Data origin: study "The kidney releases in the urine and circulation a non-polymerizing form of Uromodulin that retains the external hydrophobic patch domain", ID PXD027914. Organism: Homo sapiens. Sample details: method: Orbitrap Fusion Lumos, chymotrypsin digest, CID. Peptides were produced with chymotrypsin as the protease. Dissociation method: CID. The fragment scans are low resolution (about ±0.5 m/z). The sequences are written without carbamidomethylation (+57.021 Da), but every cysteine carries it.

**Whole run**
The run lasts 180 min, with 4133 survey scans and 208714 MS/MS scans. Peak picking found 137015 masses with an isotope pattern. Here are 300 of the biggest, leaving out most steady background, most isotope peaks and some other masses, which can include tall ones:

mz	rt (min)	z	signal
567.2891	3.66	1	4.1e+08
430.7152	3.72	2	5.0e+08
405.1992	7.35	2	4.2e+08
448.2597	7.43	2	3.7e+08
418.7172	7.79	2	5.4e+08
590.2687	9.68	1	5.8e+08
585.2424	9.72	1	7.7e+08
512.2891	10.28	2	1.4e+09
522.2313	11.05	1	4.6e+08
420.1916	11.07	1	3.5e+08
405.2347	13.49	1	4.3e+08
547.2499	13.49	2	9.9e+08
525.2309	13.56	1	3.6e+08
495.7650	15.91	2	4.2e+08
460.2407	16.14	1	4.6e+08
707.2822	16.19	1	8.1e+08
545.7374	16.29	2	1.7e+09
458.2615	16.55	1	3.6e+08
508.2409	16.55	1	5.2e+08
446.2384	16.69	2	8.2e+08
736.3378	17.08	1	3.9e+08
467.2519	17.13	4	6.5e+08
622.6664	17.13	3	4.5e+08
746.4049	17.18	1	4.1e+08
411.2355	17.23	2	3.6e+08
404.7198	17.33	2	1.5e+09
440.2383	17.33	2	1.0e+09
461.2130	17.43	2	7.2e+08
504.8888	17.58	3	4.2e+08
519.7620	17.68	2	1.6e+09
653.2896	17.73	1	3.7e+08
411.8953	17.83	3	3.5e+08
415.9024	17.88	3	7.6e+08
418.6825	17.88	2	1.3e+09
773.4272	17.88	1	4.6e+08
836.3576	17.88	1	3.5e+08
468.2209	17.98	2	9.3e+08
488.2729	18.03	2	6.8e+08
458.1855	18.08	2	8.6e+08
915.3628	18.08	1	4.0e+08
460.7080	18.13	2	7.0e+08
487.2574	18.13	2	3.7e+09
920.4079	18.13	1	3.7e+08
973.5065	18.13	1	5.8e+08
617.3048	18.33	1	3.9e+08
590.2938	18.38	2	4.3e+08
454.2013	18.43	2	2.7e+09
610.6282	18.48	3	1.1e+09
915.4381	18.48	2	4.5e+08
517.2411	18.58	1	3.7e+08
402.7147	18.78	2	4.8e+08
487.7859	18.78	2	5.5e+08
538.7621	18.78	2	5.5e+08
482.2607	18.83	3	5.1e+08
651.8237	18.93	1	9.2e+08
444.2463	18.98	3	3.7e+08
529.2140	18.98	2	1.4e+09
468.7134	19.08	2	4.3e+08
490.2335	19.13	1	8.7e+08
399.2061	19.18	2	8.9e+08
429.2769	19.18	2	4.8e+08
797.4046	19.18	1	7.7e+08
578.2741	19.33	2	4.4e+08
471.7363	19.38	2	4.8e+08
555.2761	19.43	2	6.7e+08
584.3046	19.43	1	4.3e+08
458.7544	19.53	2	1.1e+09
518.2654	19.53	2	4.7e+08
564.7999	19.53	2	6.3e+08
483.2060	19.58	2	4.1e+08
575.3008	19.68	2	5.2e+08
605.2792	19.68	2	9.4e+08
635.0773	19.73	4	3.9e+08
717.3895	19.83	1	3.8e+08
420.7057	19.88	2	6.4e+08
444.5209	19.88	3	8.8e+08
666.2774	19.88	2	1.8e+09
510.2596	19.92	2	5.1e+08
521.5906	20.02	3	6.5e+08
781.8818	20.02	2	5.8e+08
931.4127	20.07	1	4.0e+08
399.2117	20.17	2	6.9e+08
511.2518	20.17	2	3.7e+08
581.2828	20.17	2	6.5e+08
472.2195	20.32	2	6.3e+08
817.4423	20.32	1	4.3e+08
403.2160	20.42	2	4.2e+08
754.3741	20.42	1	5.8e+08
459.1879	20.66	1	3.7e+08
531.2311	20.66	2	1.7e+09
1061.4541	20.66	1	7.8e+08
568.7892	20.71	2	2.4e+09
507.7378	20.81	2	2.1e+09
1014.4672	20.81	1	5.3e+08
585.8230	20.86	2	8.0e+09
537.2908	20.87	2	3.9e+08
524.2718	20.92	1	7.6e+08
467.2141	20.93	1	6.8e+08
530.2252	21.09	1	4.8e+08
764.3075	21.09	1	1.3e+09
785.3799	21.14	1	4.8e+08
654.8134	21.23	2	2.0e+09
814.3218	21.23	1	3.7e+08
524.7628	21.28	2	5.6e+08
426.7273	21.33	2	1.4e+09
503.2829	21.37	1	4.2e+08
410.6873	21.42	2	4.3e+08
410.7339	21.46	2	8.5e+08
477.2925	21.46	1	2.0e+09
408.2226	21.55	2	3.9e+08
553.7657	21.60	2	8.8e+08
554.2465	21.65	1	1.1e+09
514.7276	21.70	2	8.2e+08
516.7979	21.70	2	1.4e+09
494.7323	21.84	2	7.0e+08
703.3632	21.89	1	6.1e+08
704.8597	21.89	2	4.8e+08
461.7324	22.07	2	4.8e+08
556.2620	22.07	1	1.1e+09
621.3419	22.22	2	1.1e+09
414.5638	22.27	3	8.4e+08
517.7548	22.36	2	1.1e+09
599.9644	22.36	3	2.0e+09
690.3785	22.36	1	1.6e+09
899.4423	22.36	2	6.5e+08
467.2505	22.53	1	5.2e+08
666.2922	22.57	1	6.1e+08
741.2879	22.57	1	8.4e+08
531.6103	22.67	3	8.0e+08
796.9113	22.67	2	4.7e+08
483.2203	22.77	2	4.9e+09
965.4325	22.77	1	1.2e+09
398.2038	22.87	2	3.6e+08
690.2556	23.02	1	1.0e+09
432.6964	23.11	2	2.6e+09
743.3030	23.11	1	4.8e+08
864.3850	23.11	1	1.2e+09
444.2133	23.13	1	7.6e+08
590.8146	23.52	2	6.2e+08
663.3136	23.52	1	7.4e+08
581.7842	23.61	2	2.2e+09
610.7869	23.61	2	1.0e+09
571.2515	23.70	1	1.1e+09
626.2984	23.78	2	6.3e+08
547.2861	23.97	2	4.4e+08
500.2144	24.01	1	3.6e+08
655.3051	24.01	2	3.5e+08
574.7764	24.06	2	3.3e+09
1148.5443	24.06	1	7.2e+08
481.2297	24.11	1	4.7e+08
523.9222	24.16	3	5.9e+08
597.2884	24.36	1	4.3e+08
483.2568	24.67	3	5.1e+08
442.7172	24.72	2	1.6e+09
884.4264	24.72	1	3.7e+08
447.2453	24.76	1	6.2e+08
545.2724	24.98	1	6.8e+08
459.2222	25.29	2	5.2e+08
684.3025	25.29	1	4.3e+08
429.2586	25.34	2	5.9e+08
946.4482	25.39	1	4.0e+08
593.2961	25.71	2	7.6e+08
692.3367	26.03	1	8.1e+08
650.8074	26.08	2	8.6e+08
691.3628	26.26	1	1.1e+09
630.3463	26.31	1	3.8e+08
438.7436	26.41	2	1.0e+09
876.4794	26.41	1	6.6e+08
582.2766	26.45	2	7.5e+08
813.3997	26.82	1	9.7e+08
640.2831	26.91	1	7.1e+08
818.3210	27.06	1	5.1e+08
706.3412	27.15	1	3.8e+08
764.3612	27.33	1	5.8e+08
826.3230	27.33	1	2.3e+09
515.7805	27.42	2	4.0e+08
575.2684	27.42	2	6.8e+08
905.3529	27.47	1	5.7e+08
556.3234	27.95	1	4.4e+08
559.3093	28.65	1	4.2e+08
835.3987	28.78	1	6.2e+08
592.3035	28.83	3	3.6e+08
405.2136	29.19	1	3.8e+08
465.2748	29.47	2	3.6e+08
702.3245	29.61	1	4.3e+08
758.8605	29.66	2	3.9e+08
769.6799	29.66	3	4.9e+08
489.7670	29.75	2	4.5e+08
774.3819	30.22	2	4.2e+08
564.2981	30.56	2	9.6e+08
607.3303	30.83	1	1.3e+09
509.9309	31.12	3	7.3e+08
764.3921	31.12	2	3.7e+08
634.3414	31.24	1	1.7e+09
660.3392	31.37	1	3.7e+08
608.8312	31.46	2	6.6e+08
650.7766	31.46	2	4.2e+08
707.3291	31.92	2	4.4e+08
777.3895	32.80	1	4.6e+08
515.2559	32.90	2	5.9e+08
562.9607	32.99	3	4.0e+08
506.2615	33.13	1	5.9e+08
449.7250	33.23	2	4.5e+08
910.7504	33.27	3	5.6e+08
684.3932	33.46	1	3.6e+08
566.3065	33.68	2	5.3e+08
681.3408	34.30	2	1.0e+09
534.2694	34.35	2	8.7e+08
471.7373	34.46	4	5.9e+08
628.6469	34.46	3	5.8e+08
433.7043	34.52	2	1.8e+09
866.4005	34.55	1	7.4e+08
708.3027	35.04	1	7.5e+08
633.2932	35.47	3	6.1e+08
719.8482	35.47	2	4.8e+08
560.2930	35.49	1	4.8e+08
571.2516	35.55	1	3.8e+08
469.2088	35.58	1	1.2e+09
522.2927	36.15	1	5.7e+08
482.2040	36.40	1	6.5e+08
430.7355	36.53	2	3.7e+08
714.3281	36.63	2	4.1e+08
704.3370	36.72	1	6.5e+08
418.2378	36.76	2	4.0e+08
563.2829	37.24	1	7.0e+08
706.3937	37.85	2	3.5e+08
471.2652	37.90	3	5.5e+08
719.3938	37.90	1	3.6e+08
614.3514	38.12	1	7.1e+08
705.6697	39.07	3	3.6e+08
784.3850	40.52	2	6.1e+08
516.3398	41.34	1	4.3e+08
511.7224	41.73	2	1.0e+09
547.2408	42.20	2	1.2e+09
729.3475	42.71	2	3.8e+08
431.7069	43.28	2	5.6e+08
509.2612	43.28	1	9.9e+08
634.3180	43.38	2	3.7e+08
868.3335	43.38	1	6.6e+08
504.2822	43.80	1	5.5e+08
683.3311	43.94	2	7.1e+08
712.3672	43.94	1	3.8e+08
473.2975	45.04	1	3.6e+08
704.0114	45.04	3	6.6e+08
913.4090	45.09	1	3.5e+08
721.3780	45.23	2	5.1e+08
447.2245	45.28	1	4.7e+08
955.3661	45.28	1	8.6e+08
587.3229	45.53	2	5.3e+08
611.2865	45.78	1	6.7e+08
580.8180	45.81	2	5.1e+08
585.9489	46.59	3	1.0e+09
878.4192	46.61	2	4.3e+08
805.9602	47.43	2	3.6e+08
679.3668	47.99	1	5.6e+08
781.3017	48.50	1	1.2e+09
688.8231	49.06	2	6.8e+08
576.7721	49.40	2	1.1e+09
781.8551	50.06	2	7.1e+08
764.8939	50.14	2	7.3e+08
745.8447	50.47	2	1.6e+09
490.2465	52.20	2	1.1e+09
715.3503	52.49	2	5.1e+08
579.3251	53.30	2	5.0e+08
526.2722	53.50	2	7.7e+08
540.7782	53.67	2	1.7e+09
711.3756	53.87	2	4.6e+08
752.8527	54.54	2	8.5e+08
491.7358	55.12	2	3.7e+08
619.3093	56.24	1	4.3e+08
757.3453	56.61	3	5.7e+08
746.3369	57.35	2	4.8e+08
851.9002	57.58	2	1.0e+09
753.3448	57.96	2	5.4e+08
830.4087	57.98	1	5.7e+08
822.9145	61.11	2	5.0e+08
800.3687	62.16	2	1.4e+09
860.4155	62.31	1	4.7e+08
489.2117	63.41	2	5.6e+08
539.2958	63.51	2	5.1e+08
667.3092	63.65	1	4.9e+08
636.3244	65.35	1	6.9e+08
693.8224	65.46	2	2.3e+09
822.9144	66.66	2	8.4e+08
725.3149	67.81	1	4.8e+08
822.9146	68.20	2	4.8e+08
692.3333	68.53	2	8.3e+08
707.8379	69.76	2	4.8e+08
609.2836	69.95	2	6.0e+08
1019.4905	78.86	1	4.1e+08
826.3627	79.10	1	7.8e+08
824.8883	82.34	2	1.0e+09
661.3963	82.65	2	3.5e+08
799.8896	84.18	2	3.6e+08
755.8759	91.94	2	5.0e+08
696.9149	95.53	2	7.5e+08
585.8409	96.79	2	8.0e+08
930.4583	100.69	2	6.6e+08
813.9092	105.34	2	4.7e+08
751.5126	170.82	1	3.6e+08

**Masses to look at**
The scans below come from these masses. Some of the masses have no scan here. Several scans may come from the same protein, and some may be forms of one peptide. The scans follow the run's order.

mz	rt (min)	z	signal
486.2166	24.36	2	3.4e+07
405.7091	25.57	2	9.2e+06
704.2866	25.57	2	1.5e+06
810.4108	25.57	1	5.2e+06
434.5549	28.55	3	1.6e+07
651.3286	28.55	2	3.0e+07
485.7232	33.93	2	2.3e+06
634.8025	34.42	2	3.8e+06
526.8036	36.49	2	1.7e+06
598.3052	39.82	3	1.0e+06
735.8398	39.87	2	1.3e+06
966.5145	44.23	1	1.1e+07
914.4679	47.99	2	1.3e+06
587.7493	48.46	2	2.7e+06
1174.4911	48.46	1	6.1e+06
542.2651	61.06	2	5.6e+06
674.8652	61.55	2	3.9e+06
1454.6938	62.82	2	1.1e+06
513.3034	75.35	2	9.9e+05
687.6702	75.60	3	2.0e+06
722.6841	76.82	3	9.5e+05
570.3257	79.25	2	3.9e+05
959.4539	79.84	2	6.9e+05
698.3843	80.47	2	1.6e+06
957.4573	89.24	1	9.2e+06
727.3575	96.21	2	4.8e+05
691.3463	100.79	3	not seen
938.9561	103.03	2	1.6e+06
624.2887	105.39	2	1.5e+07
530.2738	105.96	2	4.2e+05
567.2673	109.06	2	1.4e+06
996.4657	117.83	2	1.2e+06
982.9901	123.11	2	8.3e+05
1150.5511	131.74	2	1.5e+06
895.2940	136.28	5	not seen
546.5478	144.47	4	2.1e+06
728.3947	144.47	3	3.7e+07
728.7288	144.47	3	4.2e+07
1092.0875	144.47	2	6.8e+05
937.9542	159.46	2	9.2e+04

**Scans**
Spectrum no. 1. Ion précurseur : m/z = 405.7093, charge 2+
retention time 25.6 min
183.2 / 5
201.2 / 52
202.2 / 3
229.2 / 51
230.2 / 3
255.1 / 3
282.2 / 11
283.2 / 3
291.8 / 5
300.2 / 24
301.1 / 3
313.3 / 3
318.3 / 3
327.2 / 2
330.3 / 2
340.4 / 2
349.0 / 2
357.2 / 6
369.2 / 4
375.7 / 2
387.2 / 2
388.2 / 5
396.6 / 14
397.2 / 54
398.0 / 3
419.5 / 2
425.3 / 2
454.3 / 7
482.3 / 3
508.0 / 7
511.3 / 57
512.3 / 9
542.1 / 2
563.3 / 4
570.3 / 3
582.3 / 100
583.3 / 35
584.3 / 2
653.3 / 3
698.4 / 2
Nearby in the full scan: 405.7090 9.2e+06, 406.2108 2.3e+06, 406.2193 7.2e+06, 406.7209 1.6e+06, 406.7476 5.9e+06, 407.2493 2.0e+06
Rank 1: DLAGGQHL
Confidence: 0.99
Peaks accounted for:
a(2)	201.2
b(2)	229.2
b(3)-18	282.2
b(3)	300.2
b(4)	357.2
parent-18^2	396.6
y(4)	454.3
y(5)	511.3
y(5) isotope	512.3
y(6)	582.3
y(6) isotope	583.3

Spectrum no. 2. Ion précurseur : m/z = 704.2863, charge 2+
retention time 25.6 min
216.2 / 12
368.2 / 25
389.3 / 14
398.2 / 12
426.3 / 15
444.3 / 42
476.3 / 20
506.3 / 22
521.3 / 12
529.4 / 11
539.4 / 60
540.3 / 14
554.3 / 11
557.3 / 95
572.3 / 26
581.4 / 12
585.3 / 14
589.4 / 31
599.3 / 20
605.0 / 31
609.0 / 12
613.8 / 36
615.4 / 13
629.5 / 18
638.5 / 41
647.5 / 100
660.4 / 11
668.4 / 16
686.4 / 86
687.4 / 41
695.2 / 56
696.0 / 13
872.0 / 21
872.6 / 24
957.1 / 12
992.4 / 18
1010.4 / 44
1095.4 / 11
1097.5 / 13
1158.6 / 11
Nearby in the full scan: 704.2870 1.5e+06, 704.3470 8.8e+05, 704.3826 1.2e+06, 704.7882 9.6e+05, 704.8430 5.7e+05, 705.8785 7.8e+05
Rank 1: EAGADHN[+0.9840]SNISEY
Confidence: 0.55
Could also be: EAGADHNSN[+0.9840]ISEY (0.40)
Too few site-determining ions to place the modification firmly.
Fragments explained for the leading candidate:
y(3)	398.2
b(5)-18	426.3
b(5)	444.3
b(6)	581.4
b(12)^2	613.8
parent-18^2	695.2
b(10)-18	992.4
b(10)	1010.4
b(11)	1097.5

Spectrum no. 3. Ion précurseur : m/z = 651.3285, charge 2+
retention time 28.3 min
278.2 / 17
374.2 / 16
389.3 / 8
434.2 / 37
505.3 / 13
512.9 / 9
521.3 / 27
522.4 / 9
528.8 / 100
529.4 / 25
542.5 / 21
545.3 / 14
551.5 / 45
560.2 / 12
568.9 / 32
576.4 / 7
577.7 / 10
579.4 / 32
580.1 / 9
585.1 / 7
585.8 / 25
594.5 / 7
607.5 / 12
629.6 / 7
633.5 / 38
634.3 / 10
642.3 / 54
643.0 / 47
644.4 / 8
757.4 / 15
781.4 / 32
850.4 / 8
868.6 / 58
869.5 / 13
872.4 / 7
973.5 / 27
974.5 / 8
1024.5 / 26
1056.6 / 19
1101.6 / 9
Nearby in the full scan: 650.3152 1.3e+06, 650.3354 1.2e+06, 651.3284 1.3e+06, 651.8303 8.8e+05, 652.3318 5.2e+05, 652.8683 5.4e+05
Rank 1: SIKTDVHSPGNF
Confidence: 0.99
Peaks accounted for:
y(4)	434.2
y(5)	521.3
y(5) isotope	522.4
y(10)-18^2	542.5
b(5)	545.3
y(10)^2	551.5
b(11)^2	568.9
parent-18^2	642.3
b(6)	644.4
y(7)	757.4
b(7)	781.4
b(8)-18	850.4
b(8)	868.6
b(8) isotope	869.5
y(8)	872.4
y(9)	973.5
y(9) isotope	974.5
y(10)	1101.6

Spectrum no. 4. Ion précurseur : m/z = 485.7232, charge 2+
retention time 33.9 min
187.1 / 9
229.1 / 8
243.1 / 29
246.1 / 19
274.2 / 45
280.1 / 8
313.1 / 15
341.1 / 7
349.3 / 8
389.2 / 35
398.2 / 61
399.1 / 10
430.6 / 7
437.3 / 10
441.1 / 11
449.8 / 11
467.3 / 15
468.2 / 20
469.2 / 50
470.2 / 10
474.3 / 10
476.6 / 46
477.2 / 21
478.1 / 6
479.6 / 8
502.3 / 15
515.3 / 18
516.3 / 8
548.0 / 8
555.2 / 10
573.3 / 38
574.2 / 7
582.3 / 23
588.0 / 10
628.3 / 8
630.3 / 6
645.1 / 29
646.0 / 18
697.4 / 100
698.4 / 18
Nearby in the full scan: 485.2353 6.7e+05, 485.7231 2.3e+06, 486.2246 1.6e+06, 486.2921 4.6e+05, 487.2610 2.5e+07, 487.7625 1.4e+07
Rank 1: SWDLAGGQH
Confidence: 0.99
Peaks accounted for:
a(2)	246.1
b(2)	274.2
y(3)	341.1
y(7)^2	349.3
b(3)	389.2
y(4)	398.2
y(4) isotope	399.1
y(5)	469.2
y(5) isotope	470.2
a(4)	474.3
parent-18^2	476.6
b(4)	502.3
b(5)-18	555.2
b(5)	573.3
b(5) isotope	574.2
y(6)	582.3
b(6)	630.3
y(7)	697.4
y(7) isotope	698.4

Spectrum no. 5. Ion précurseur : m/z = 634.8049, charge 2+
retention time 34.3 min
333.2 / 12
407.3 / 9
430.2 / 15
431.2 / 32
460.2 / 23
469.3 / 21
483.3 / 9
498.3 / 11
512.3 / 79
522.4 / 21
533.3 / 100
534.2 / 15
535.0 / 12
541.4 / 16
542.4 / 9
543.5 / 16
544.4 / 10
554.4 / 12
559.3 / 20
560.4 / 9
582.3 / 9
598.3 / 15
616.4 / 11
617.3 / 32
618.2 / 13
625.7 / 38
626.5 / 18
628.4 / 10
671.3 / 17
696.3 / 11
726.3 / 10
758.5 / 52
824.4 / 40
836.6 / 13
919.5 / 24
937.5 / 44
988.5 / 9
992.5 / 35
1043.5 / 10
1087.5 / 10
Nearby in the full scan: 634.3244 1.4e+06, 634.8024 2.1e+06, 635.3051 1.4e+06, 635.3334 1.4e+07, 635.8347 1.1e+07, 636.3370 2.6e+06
Rank 1: SKDVLQGTEEY
Confidence: 0.99
Peaks accounted for:
b(4)	430.2
y(4)	541.4
b(5)	543.5
y(5)	598.3
parent-18^2	625.7
b(6)	671.3
y(6)	726.3
b(10)	1087.5

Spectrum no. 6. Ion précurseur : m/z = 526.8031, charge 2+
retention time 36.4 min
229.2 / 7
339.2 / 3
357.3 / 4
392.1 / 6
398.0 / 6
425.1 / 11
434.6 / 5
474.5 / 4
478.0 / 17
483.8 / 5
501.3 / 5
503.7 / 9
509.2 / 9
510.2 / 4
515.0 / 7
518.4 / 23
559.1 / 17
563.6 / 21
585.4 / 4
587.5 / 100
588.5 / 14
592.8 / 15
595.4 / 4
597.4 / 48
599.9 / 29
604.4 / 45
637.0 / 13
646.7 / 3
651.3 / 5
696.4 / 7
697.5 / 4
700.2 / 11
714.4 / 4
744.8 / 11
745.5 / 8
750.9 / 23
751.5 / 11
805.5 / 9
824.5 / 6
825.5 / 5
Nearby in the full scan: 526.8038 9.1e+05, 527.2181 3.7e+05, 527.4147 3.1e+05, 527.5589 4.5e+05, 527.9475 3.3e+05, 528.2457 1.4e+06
Rank 1: [-17.0265]-QKVEEVKPL
Confidence: 0.80
Peaks accounted for:
y(2)	229.2
y(3)	357.3
y(5)	585.4
b(5)	597.4
y(6)	714.4
b(7)	824.5

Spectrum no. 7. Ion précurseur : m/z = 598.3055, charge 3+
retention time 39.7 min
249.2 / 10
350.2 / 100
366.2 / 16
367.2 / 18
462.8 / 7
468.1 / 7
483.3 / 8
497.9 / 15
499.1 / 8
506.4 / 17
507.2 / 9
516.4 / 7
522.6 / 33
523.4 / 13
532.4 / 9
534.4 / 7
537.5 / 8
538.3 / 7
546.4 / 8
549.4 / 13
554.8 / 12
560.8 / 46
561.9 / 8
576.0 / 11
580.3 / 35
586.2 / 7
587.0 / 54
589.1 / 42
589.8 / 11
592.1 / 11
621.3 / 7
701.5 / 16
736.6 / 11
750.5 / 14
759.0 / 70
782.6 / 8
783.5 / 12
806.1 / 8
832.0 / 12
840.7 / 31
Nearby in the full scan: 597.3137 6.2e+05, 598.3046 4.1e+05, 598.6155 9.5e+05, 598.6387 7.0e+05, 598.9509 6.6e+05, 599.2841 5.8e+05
Rank 1: IYDNN[+0.9840]KRPSGIPDRF
Confidence: 0.55
Could also be: IYDN[+0.9840]NKRPSGIPDRF (0.40)
Too few site-determining ions to place the modification firmly.
Fragments explained for the leading candidate:
a(2)	249.2
y(12)^3	468.1
b(4) or y(13)^3	506.4
y(4)-18	516.4
y(9)^2	522.6
y(4)	534.4
y(14)^3	560.8
y(10)^2	587.0
b(5)	621.3
y(12)^2	701.5
b(13)^2	736.6
y(13)^2	759.0
y(14)^2	840.7

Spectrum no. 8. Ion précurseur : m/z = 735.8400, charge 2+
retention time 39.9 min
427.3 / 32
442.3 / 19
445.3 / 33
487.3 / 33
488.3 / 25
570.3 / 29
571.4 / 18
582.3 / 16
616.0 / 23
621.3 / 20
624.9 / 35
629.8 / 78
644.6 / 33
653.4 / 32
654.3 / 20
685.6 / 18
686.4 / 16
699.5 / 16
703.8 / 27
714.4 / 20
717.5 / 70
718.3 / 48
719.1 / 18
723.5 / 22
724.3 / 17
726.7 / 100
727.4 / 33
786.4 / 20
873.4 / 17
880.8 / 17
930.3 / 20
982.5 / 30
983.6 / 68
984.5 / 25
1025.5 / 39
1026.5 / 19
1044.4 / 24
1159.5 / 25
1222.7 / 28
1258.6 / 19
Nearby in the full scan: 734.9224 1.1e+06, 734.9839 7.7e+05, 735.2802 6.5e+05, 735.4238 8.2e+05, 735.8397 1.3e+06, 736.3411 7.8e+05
Rank 1: LVVDNGSGM[+15.9949]CKAGF
Confidence: 0.99
Peaks accounted for:
b(4)	427.3
a(6)	570.3
y(5)	582.3
b(12)^2	624.9
y(12)^2	629.8
b(13)^2	653.4
a(8)	714.4
parent-18^2	726.7
y(7)	786.4
y(8)	873.4
y(9)	930.3
y(10)	1044.4
y(11)	1159.5
y(12)	1258.6

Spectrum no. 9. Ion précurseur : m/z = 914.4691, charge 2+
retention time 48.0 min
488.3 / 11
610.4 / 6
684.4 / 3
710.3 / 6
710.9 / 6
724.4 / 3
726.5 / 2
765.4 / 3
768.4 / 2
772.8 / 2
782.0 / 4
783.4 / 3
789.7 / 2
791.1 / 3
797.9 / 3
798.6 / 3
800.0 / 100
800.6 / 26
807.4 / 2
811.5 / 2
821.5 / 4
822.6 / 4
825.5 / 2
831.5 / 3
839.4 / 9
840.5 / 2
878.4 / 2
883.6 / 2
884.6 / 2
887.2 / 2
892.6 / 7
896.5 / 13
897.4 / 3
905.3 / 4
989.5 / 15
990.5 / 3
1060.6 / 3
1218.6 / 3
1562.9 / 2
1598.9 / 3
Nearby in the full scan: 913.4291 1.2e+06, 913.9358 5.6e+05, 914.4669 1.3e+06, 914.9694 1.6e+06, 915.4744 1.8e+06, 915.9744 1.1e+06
Rank 1: TQPPSVSAAPGQKVTISC
Confidence: 0.90
Peaks accounted for:
b(6)	610.4
b(8)	768.4
b(16)^2	782.0
y(16)-18^2	791.1
y(16)^2	800.0
b(9)-18	821.5
b(9)	839.4
b(9) isotope	840.5
y(8)	892.6
y(9)	989.5
y(9) isotope	990.5
y(10)	1060.6
y(12)	1218.6
b(16)	1562.9
y(16)	1598.9

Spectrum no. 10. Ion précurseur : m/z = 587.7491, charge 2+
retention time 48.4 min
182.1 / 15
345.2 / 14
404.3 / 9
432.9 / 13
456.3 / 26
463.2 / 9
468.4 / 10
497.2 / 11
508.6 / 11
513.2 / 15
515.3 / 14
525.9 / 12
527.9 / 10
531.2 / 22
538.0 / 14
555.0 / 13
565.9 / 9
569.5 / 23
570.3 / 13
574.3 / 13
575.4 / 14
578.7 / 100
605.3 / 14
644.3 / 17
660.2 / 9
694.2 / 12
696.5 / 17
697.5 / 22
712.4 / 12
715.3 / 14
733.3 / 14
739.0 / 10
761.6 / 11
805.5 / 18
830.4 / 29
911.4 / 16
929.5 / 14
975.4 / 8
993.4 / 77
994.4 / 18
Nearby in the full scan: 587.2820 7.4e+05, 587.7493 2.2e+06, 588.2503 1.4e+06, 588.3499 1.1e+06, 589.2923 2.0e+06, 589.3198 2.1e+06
Rank 1: LQTGDEADYY
Confidence: 0.99
Peaks accounted for:
y(1)	182.1
y(2)	345.2
b(5)-18	497.2
b(5)	515.3
y(4)	531.2
parent-18^2	578.7
b(6)	644.3
y(5)	660.2
b(7)	715.3
b(8)	830.4
b(9)-18	975.4
b(9)	993.4
b(9) isotope	994.4

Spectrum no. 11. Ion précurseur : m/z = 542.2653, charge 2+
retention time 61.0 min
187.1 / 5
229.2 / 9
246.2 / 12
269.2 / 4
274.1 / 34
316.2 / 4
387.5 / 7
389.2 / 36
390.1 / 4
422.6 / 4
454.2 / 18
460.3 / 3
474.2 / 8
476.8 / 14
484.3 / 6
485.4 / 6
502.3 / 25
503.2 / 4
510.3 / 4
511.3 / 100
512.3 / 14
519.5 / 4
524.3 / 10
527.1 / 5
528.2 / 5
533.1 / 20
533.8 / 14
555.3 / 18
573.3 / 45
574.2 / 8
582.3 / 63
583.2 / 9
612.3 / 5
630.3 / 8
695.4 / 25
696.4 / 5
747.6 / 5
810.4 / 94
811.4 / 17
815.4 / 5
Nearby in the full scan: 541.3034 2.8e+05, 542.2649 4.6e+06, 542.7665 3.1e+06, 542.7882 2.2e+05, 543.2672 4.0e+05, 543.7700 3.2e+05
Against scan 4, this peptide measures about 113.08 Da heavier. Recurring here: scan 4's b(2), b(3), b(4), b(5) and b(6). Moved by the same mass: scan 4's y(3) to 454.2 (y(4) here), y(4) to 511.3 (y(5) here), y(5) to 582.3 (y(6) here), y(6) to 695.4 (y(7) here), y(7) to 810.4 (y(8) here).
Rank 1: SWDLAGGQHL
Confidence: 0.99
Peaks accounted for:
a(2)	246.2
y(2)	269.2
b(2)	274.1
b(3)	389.2
b(3) isotope	390.1
y(4)	454.2
a(4)	474.2
b(9)^2	476.8
b(4)-18	484.3
b(4)	502.3
b(4) isotope	503.2
y(5)	511.3
y(5) isotope	512.3
parent-18^2	533.1
b(5)-18	555.3
b(5)	573.3
b(5) isotope	574.2
y(6)	582.3
y(6) isotope	583.2
b(6)-18	612.3
b(6)	630.3
y(7)	695.4
y(7) isotope	696.4
y(8)	810.4
y(8) isotope	811.4
b(8)	815.4

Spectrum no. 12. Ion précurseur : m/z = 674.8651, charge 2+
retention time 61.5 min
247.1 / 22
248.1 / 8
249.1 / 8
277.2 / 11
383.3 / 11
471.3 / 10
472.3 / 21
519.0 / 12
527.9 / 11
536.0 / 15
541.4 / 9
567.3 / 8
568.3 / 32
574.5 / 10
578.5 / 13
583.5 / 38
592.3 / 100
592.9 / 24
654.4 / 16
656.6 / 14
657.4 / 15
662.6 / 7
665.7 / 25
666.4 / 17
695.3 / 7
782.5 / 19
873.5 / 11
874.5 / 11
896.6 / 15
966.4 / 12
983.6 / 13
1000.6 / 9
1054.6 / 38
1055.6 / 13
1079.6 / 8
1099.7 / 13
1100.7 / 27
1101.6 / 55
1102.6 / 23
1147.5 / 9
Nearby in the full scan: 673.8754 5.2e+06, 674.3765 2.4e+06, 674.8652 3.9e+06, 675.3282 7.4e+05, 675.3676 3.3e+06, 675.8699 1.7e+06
Rank 1: RIIGTLQNSAEF
Confidence: 0.99
Peaks accounted for:
y(2)-18	277.2
b(3)	383.3
b(10)^2	527.9
b(5)	541.4
y(5)	567.3
b(11)-18^2	583.5
b(11)^2	592.3
b(6)	654.4
parent-18^2	665.7
y(6)	695.3
b(7)	782.5
b(8)	896.6
y(9)	966.4
b(9)	983.6
b(10)	1054.6
b(10) isotope	1055.6
y(10)	1079.6

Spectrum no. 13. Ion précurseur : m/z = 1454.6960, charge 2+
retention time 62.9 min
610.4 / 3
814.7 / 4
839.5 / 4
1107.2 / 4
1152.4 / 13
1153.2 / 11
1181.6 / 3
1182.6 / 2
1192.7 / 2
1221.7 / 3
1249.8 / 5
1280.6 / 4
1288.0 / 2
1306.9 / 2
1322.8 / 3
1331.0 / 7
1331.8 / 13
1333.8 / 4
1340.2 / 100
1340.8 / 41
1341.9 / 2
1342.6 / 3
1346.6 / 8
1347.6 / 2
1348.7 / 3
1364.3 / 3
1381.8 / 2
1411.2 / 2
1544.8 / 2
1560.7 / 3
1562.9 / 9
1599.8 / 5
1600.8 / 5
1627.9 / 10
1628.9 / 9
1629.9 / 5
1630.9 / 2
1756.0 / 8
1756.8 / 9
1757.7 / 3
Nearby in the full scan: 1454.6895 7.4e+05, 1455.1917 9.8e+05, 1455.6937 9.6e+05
Relative to scan 9, the neutral mass is about 1080.45 Da heavier. Recurring here: that scan's b(6), b(9) and b(16). Shifted by that mass, divided by the ion's charge: that scan's y(16)^2 to 1340.2 (y(27)^2 here).
Rank 1: TQPPSVSAAPGQKVTISCSGSSSNIGNNY
Confidence: 0.90
Peaks accounted for:
b(6)	610.4
b(9)	839.5
a(13)	1221.7
b(13)	1249.8
y(27)^2	1340.2
y(13)	1346.6
y(13) isotope	1347.6
b(14)	1348.7
y(15)	1560.7
b(16)	1562.9

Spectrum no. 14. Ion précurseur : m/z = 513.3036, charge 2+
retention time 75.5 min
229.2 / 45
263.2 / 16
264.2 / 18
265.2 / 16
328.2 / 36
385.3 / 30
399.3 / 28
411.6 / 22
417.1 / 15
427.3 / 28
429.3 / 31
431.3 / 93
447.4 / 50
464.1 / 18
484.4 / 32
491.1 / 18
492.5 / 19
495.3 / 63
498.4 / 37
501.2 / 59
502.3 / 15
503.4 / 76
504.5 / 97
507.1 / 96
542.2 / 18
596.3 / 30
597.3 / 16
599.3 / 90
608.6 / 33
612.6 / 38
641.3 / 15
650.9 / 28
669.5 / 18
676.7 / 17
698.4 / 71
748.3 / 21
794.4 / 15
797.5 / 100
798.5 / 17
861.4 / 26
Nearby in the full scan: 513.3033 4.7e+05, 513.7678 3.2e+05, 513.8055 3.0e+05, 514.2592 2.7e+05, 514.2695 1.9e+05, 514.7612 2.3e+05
Rank 1: IDVVDVRPL
Confidence: 0.99
Peaks accounted for:
y(2) or b(2)	229.2
b(3)	328.2
y(3)	385.3
b(4)	427.3
y(4)	484.4
parent-18^2	504.5
b(5)	542.2
y(5)	599.3
b(6)	641.3
y(6)	698.4
y(7)	797.5
y(7) isotope	798.5

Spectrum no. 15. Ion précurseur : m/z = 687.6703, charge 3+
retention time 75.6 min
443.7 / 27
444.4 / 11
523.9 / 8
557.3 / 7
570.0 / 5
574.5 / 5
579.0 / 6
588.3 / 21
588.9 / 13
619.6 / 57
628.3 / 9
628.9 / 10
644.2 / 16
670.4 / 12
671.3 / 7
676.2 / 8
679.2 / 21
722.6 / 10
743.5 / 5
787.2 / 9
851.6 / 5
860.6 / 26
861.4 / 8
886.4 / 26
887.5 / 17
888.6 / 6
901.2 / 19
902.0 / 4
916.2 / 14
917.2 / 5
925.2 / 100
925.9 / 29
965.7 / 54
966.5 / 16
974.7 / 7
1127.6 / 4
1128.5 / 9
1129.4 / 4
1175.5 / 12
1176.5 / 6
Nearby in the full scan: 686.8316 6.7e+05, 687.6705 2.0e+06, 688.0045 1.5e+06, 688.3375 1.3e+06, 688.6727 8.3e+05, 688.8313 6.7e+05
Rank 1: IVEFEGNKEEPGRWEEL
Confidence: 0.99
Peaks accounted for:
y(7)^2	443.7
b(9)^2	523.9
b(10)^2	588.3
b(16)^3 or y(16)-18^3	644.2
y(12)^2	722.6
b(13)^2	743.5
y(13)^2	787.2
y(14)-18^2	851.6
y(14)^2	860.6
y(7)	886.4
y(7) isotope	887.5
b(15)^2	901.2
y(15)^2	925.2
b(16)^2	965.7
y(16)^2	974.7
y(9)-17	1127.6
b(10)	1175.5
b(10) isotope	1176.5

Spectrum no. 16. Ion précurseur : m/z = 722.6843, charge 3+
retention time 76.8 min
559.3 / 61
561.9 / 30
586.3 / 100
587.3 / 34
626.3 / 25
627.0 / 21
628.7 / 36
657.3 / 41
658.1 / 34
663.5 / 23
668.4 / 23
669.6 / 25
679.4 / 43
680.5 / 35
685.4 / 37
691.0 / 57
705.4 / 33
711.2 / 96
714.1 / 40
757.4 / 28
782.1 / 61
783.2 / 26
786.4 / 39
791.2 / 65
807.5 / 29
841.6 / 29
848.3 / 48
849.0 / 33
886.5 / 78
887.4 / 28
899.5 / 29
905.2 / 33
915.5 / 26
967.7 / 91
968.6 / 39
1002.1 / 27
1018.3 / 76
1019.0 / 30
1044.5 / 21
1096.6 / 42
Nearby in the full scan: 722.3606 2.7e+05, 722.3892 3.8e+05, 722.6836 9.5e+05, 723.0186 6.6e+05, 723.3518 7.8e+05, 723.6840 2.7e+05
Rank 1: KPQGAPVEWEEETVTN[+0.9840]HTL
Confidence: 0.95
Peaks accounted for:
b(10)^2	561.9
y(5)	586.3
b(11)^2	626.3
y(6)-17	668.4
y(6)	685.4
b(12)^2	691.0
y(7)	786.4
b(14)^2	791.2
b(8)	807.5
b(15)^2	841.6
y(8)	915.5
b(17)^2	967.7
b(18)^2	1018.3
y(9)	1044.5

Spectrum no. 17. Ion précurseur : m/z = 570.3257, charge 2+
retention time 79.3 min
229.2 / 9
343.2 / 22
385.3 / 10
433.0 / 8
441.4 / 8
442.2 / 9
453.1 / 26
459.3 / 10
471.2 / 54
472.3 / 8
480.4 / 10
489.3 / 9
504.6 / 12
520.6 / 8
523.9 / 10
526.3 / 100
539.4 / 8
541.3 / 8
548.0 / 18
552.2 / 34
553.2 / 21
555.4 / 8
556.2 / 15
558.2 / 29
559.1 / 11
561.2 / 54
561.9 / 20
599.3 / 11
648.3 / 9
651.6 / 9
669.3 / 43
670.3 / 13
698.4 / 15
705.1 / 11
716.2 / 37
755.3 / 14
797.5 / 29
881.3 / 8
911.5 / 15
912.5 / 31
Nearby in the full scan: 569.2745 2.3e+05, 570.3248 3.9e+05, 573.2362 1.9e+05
Relative to scan 14, the neutral mass is about 114.04 Da heavier. Recurring here: scan 14's y(3), y(5), y(6) and y(7). Shifted by that mass: scan 14's b(3) to 442.2 (b(4) here), b(4) to 541.3 (b(5) here), b(6) to 755.3 (b(7) here).
Rank 1: NIDVVDVRPL
Confidence: 0.99
Peaks accounted for:
y(2)	229.2
b(3)	343.2
y(3)	385.3
b(4)	442.2
b(5)	541.3
parent-18^2	561.2
y(5)	599.3
y(6)	698.4
b(7)	755.3
y(7)	797.5
b(8)	911.5
y(8)	912.5

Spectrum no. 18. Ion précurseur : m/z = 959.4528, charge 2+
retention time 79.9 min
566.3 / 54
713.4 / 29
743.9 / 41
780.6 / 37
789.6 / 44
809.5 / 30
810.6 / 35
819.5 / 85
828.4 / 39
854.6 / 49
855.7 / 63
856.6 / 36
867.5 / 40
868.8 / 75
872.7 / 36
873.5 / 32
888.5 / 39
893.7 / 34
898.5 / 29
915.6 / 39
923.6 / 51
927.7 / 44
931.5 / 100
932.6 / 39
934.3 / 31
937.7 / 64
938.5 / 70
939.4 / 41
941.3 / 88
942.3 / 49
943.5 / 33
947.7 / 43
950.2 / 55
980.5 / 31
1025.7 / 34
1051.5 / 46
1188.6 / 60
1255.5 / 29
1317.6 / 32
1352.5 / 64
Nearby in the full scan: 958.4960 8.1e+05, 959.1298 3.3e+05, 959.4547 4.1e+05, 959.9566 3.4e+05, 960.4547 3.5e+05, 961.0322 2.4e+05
Rank 1: MNIELEHIEQDERVY
Confidence: 0.99
Peaks accounted for:
y(4)	566.3
b(6)-17	713.4
y(12)^2	780.6
y(6)	809.5
b(7)	867.5
y(7)	938.5
y(7) isotope	939.4
parent-18^2	950.2
b(8)	980.5
y(8)	1051.5
y(9)	1188.6
y(10)	1317.6
b(11)	1352.5

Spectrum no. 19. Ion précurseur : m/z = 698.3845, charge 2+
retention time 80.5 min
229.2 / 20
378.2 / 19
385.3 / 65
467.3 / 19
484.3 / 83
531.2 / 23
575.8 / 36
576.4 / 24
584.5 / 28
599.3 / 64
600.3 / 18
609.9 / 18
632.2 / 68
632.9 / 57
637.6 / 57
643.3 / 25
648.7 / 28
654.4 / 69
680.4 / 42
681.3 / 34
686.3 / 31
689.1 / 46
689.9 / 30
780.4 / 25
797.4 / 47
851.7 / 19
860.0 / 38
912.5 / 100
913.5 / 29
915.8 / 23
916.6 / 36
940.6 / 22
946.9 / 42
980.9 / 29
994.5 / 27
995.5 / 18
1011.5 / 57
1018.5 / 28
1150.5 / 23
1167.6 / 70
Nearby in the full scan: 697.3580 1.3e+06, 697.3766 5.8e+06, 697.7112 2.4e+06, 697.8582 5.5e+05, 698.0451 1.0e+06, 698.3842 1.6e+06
Against scan 17, the neutral mass is about 256.12 Da heavier. Recurring here: scan 17's y(2), y(3) and y(8). Moved by the same mass: that scan's b(7) to 1011.5 (b(10) here), b(8) to 1167.6 (b(11) here).
Rank 1: ANANIDVVDVRPL
Confidence: 0.99
Peaks accounted for:
y(2)	229.2
y(3)	385.3
b(5)-17 or y(4)-17	467.3
b(5) or y(4)	484.3
b(11)^2	584.5
y(5) or b(6)	599.3
b(12)^2	632.9
parent-18^2	689.1
b(8)-17	780.4
y(7) or b(8)	797.4
y(8)	912.5
y(8) isotope	913.5
b(10)-17	994.5
b(10)-17 isotope	995.5
b(10)	1011.5
b(11)	1167.6

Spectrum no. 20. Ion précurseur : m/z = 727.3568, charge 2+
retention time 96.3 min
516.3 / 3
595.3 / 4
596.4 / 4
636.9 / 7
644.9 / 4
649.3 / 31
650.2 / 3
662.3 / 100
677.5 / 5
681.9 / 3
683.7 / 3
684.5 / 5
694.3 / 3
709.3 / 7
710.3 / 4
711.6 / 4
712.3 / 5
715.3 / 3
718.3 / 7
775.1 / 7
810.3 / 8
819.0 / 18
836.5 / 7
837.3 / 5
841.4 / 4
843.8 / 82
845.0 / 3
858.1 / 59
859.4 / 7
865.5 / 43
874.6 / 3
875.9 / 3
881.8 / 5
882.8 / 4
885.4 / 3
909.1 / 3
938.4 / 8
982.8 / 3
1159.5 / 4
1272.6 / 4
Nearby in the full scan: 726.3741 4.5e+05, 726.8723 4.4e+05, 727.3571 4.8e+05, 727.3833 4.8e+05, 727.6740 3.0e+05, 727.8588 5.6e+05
Rank 1: TISN[+0.9840]VTLEDQGIY
Confidence: 0.85
Peaks accounted for:
b(5)	516.3
y(5)	595.3
b(7)-18	712.3
b(8)-18	841.4
b(8)	859.4
y(8)	938.4
b(11)	1159.5
b(12)	1272.6

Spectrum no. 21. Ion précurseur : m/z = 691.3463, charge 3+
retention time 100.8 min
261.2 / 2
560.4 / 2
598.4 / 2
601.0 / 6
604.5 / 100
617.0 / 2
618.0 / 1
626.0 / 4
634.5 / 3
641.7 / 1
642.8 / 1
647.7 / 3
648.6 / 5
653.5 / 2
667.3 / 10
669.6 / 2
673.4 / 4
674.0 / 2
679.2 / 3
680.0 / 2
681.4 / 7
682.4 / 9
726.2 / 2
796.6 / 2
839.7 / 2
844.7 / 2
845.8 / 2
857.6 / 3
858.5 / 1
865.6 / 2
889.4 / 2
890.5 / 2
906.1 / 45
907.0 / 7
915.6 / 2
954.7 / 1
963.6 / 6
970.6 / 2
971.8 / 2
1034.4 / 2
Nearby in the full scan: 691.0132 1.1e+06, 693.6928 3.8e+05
Rank 1: unidentified

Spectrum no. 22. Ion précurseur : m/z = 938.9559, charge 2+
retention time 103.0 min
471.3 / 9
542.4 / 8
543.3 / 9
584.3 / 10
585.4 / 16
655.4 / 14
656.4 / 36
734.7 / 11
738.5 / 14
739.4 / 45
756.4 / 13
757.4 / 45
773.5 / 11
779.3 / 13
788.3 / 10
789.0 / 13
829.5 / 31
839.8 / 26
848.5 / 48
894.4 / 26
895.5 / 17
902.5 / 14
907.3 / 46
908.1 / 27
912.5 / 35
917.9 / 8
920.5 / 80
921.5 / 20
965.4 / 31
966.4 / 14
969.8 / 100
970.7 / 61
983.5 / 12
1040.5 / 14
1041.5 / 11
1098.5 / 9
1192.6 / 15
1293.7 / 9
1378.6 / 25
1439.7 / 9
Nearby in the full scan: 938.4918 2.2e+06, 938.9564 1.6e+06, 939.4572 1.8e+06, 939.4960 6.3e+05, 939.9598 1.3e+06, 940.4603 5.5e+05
Rank 1: GINTLGENIADNGGLGQAY
Confidence: 0.90
Peaks accounted for:
a(5)	471.3
y(8)	779.3
y(9)	894.4
b(9)	912.5
y(10)	965.4
y(10) isotope	966.4
b(10)	983.5
b(11)	1098.5
y(12)	1192.6
y(14)	1378.6
b(15)	1439.7

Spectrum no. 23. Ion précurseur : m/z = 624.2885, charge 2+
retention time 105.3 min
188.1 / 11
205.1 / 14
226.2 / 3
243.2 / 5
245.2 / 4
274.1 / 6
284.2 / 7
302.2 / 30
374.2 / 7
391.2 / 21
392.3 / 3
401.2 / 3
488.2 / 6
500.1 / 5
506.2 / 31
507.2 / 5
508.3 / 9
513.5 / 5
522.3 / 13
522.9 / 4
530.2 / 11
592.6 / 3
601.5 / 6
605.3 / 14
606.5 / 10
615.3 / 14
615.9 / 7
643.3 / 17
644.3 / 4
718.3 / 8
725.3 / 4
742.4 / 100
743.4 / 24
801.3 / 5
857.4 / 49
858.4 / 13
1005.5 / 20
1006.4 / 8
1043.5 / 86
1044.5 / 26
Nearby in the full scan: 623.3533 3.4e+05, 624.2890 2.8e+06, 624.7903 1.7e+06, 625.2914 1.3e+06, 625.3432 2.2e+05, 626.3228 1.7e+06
Rank 1: NKDGDLVDWW
Confidence: 0.99
Peaks accounted for:
y(1)	205.1
b(2)-17	226.2
b(2)	243.2
y(2)-17	374.2
y(2)	391.2
y(2) isotope	392.3
y(3)-18	488.2
y(3)	506.2
y(3) isotope	507.2
b(9)^2	522.3
b(5)	530.2
y(4)	605.3
parent-18^2	615.3
b(6)	643.3
b(6) isotope	644.3
y(5)	718.3
b(7)-17	725.3
b(7)	742.4
b(7) isotope	743.4
b(8)	857.4
b(8) isotope	858.4
y(8)	1005.5
y(8) isotope	1006.4
b(9)	1043.5
b(9) isotope	1044.5

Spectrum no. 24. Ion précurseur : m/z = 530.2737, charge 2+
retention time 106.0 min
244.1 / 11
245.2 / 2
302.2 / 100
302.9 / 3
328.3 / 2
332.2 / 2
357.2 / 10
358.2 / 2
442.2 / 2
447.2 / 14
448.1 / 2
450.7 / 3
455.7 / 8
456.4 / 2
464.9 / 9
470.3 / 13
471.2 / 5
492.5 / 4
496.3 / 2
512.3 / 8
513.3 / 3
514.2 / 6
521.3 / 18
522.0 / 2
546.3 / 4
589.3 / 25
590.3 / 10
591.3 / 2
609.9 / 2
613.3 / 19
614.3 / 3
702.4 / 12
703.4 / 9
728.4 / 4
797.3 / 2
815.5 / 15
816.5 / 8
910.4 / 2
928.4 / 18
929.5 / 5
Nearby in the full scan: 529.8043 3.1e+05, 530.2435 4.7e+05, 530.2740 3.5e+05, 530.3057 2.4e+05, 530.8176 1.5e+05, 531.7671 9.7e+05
Rank 1: EDLPLCSIL
Confidence: 0.98
Peaks accounted for:
parent-18^2	521.3
y(6)	702.4
b(6)	728.4
y(7)	815.5
y(7) isotope	816.5
b(8)-18	910.4
b(8)	928.4
b(8) isotope	929.5

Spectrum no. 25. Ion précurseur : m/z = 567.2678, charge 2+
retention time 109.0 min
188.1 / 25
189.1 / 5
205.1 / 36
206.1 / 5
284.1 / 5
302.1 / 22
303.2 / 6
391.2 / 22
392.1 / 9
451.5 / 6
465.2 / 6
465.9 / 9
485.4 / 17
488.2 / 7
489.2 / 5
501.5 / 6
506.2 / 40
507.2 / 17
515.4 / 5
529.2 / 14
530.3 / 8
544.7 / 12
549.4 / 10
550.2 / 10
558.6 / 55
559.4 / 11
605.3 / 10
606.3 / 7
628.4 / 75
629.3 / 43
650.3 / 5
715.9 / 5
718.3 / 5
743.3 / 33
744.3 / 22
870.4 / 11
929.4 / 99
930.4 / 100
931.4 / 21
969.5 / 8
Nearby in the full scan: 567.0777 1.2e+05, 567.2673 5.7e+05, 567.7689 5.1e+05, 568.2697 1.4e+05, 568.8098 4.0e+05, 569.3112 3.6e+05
Relative to scan 23, this peptide measures about 114.04 Da lighter. Recurring here: that scan's y(1), y(2), y(3), y(4) and y(5). Moved by the same mass, divided by the ion's charge: scan 23's b(6) to 529.2 (b(5) here), b(7) to 628.4 (b(6) here), b(8) to 743.3 (b(7) here), b(9) to 929.4 (b(8) here), b(9)^2 to 465.2 (b(8)^2 here).
Rank 1: KDGDLVDWW
Confidence: 0.99
Peaks accounted for:
y(1)	205.1
b(3)-17	284.1
y(2)	391.2
b(8)^2	465.2
y(3)-18	488.2
y(3)	506.2
y(3) isotope	507.2
b(5)	529.2
parent-18^2	558.6
y(4)	605.3
b(6)	628.4
y(5)	718.3
b(7)	743.3
b(8)	929.4

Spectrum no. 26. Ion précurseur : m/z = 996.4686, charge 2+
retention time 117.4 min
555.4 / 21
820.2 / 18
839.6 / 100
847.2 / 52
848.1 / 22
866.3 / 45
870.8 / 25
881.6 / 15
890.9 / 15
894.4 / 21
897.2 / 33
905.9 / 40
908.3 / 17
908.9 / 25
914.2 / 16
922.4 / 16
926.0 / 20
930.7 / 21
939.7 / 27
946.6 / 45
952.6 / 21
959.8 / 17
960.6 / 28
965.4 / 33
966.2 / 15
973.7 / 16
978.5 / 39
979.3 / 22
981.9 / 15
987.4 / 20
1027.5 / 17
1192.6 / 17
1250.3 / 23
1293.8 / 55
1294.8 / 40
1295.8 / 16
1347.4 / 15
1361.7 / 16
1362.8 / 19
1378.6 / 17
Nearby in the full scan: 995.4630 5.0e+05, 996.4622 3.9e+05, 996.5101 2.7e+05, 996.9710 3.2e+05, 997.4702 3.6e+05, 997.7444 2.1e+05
Rank 1: N[+0.9840]GINTLGENIADNGGLGQAY
Confidence: 0.35
Could also be: NGIN[+0.9840]TLGENIADNGGLGQAY (0.35)
Too few site-determining ions to place the modification firmly.
Fragments explained for the leading candidate:
y(9)	894.4
y(10)	965.4
y(10) isotope	966.2
parent-18^2	987.4
b(10)	1027.5
y(12)	1192.6
y(14)	1378.6

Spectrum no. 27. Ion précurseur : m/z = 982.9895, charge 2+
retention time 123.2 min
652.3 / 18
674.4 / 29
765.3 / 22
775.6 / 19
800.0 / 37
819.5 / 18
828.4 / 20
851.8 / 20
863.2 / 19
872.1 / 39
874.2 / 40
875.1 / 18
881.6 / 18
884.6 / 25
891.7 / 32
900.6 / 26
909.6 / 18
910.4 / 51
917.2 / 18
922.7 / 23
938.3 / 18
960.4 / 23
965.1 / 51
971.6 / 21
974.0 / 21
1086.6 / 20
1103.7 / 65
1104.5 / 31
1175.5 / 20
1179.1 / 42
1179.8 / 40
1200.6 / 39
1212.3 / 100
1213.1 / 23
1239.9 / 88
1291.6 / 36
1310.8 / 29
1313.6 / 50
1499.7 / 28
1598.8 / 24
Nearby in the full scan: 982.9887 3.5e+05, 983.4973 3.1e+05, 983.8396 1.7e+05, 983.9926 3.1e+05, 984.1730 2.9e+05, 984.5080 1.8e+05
Rank 1: FDGVRVPSENVLGEVGSGF
Confidence: 0.99
Peaks accounted for:
y(7)	652.3
b(6)	674.4
y(8)	765.3
b(15)^2	800.0
b(16)^2	828.4
b(17)^2	872.1
b(18)^2 or y(18)-18^2	900.6
y(18)^2	909.6
y(10)-18	960.4
parent-18^2	974.0
b(11)	1200.6
y(13)	1291.6
b(12)	1313.6
b(14)	1499.7
b(15)	1598.8

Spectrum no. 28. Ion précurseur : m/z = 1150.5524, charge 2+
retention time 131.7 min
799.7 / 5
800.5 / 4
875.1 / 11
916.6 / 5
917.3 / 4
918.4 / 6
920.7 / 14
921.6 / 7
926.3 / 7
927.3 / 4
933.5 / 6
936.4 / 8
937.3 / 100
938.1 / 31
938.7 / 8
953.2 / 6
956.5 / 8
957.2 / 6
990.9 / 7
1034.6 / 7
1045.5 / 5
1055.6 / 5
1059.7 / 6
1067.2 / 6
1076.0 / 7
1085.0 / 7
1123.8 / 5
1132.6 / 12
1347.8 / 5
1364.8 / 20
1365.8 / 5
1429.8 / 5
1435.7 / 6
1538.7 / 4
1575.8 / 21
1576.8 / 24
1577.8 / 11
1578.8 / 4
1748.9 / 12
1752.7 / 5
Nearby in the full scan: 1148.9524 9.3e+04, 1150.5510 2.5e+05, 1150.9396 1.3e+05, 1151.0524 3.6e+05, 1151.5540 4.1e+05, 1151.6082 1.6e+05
Rank 1: SGEDYPDTAPVIHGVDVIN[+0.9840]STL
Confidence: 0.95
Peaks accounted for:
y(17)^2	875.1
b(9)	936.4
y(18)^2	956.5
y(10)	1055.6
b(21)^2	1085.0
b(11)	1132.6
y(13)-17	1347.8
y(13)	1364.8
y(13) isotope	1365.8
y(14)	1435.7
b(15)	1538.7
y(17)	1748.9
b(17)	1752.7

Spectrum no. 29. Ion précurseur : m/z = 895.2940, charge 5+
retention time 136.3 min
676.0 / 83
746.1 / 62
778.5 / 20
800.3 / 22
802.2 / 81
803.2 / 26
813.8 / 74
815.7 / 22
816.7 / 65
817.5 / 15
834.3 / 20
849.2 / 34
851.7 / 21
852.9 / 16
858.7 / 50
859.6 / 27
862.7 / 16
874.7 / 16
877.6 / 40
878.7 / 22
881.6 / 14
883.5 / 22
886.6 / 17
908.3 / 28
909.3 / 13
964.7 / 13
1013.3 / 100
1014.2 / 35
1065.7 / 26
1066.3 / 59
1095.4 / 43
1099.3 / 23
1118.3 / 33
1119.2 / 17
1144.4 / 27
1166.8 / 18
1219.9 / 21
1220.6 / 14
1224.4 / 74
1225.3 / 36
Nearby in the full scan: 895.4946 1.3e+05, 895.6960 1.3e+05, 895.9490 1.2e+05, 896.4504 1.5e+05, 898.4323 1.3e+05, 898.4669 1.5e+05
Rank 1: IVPSVPKFPKEKIDPLEVEEGDPIVLPCNPPKGLPPLHIY isolated at M+1
Confidence: 0.90
Peaks accounted for:
b(12)^2	676.0
y(14)^2	802.2
b(22)^3	816.7
b(23)^3	849.2
y(15)^2	858.7
y(16)^2	908.3
y(17)^2	964.7
y(18)^2	1013.3
a(10)	1065.7
y(20)^2	1099.3
b(21)^2	1166.8
b(22)^2	1224.4

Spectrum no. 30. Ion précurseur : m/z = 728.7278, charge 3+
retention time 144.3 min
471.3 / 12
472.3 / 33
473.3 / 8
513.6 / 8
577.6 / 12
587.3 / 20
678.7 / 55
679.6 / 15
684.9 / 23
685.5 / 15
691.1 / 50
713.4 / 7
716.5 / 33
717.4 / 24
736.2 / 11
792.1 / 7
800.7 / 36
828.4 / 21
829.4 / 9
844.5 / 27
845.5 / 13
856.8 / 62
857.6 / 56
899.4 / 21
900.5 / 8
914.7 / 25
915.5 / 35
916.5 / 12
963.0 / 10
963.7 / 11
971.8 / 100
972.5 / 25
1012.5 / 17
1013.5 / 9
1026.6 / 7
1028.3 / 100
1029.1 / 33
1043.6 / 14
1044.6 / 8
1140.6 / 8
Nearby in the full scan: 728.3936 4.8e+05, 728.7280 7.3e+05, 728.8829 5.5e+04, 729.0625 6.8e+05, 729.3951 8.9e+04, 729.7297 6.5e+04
Rank 1: KLNDLEDALQQAKEDLARL isolated at M+1
Confidence: 0.90
Peaks accounted for:
b(4)	471.3
y(4)	472.3
y(4) isotope	473.3
y(5)	587.3
y(12)^2	678.7
b(18)^3	684.9
b(6)	713.4
y(6)	716.5
y(13)^2	736.2
y(14)-17^2	792.1
y(14)^2	800.7
b(7)	828.4
b(7) isotope	829.4
y(7)	844.5
y(7) isotope	845.5
b(15)^2 or y(15)^2	856.8
b(8)	899.4
b(8) isotope	900.5
y(16)^2	914.7
y(8)	915.5
y(8) isotope	916.5
y(17)^2	971.8
b(9)	1012.5
b(9) isotope	1013.5
y(18)^2	1028.3
y(9)	1043.6
y(9) isotope	1044.6
b(10)	1140.6

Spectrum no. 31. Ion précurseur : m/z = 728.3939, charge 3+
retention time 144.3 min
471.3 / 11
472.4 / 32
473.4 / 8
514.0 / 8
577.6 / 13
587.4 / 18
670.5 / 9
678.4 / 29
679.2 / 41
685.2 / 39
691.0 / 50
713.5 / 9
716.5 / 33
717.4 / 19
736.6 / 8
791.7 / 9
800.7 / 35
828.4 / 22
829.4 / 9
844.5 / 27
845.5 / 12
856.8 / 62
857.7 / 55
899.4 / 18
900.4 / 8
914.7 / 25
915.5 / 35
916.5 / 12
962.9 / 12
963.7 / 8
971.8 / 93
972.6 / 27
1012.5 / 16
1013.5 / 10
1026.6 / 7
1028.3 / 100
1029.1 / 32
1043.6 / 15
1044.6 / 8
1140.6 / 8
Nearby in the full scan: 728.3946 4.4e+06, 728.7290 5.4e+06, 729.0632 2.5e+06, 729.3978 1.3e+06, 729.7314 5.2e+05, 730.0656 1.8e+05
Rank 1: KLNDLEDALQQAKEDLARL
Confidence: 0.90
Peaks accounted for:
b(4)	471.3
y(4)	472.4
y(4) isotope	473.4
y(5)	587.4
b(12)^2	670.5
y(12)^2	678.4
b(6)	713.5
y(6)	716.5
y(6) isotope	717.4
y(14)-18^2	791.7
y(14)^2	800.7
b(7)	828.4
b(7) isotope	829.4
y(7)	844.5
y(7) isotope	845.5
y(15)^2 or b(15)^2	856.8
b(8)	899.4
b(8) isotope	900.4
y(16)^2	914.7
y(8)	915.5
y(8) isotope	916.5
y(17)^2	971.8
b(9)	1012.5
b(9) isotope	1013.5
y(18)^2	1028.3
y(9)	1043.6
y(9) isotope	1044.6
b(10)	1140.6

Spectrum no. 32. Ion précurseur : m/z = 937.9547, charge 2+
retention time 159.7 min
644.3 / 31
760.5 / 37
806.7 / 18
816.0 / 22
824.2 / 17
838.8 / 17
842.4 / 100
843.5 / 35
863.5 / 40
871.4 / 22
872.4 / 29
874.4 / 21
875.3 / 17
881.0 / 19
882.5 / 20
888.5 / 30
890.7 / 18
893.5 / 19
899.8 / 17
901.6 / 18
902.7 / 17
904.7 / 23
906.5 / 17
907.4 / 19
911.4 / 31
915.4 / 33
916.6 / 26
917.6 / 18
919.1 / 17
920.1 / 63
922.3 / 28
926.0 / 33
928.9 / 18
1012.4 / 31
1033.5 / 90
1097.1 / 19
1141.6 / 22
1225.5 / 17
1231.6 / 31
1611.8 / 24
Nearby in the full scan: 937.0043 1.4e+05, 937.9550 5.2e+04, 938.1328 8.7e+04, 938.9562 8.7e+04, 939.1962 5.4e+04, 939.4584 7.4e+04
Rank 1: LLECFAEGLPTPQVDW
Confidence: 0.90
Peaks accounted for:
y(5)	644.3
y(7)	842.4
y(7) isotope	843.5
b(7)	863.5
parent-18^2	928.9
y(9)	1012.4
b(9)	1033.5
y(10)	1141.6
b(11)	1231.6

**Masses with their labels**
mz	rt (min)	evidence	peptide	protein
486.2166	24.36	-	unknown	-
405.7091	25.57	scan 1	DLAGGQHL	MME
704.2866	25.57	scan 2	EAGADHN[+0.9840]SNISEY (site uncertain)	CHL1
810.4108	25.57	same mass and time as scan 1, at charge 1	DLAGGQHL	MME
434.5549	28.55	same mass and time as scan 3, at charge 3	SIKTDVHSPGNF	MME
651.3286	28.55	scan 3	SIKTDVHSPGNF	MME
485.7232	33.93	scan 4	SWDLAGGQH	MME
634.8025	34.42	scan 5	SKDVLQGTEEY	-
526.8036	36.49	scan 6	[-17.0265]-QKVEEVKPL (uncertain)	CHL1, if the peptide is right
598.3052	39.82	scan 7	IYDNN[+0.9840]KRPSGIPDRF (site uncertain)	IGLV1-51
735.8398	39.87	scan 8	LVVDNGSGM[+15.9949]CKAGF	ACTB (or a close relative)
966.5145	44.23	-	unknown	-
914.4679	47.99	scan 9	TQPPSVSAAPGQKVTISC	IGLV1-51
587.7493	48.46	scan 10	LQTGDEADYY	IGLV1-51
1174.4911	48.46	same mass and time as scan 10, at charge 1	LQTGDEADYY	IGLV1-51
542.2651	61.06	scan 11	SWDLAGGQHL	MME
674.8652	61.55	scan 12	RIIGTLQNSAEF	MME
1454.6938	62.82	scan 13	TQPPSVSAAPGQKVTISCSGSSSNIGNNY	IGLV1-51
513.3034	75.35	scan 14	IDVVDVRPL	CHL1
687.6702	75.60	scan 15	IVEFEGNKEEPGRWEEL	CHL1
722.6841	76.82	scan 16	KPQGAPVEWEEETVTN[+0.9840]HTL	CHL1
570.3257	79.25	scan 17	NIDVVDVRPL	CHL1
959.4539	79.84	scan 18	MNIELEHIEQDERVY	CHL1
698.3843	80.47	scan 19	ANANIDVVDVRPL	CHL1
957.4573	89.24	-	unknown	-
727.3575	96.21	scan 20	TISN[+0.9840]VTLEDQGIY	CHL1
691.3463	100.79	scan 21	unknown	-
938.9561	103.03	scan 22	GINTLGENIADNGGLGQAY	MME
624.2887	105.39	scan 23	NKDGDLVDWW	MME
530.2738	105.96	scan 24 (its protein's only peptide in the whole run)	EDLPLCSIL	MYBBP1A (rests on one peptide)
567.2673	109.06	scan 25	KDGDLVDWW	MME
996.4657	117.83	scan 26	N[+0.9840]GINTLGENIADNGGLGQAY (only a guess)	MME, if the peptide is right
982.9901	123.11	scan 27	FDGVRVPSENVLGEVGSGF	ACADVL (or a close relative)
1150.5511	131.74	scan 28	SGEDYPDTAPVIHGVDVIN[+0.9840]STL	CHL1
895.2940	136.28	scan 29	IVPSVPKFPKEKIDPLEVEEGDPIVLPCNPPKGLPPLHIY isolated at M+1	CHL1
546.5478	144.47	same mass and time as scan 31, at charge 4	KLNDLEDALQQAKEDLARL	-
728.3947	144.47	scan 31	KLNDLEDALQQAKEDLARL	-
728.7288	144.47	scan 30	KLNDLEDALQQAKEDLARL isolated at M+1	-
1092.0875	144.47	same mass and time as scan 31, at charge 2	KLNDLEDALQQAKEDLARL	-
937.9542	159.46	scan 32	LLECFAEGLPTPQVDW	CHL1

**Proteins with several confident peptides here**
- Scans 1, 3, 4, 11, 12, 22, 23 and 25: 8 peptides of Neprilysin (MME, P08473). These scans cover residues 598-607, 630-639, 641-659 and 706-729 of its 750 residues. Scan 26 may belong here too.
- Scans 2, 14, 15, 16, 17, 18, 19, 20, 28, 29 and 32: 11 peptides of Neural cell adhesion molecule L1-like protein (CHL1, O00533). These scans cover residues 126-165, 167-181, 259-274, 412-424, 577-589, 633-662, 752-770 and 804-825 of its 1208 residues. Scan 6 may belong here too.
- Scans 7, 9, 10 and 13: 4 peptides of Immunoglobulin lambda variable 1-51 (IGLV1-51, P01701). These scans cover residues 24-52, 68-82 and 98-107 of its 117 residues.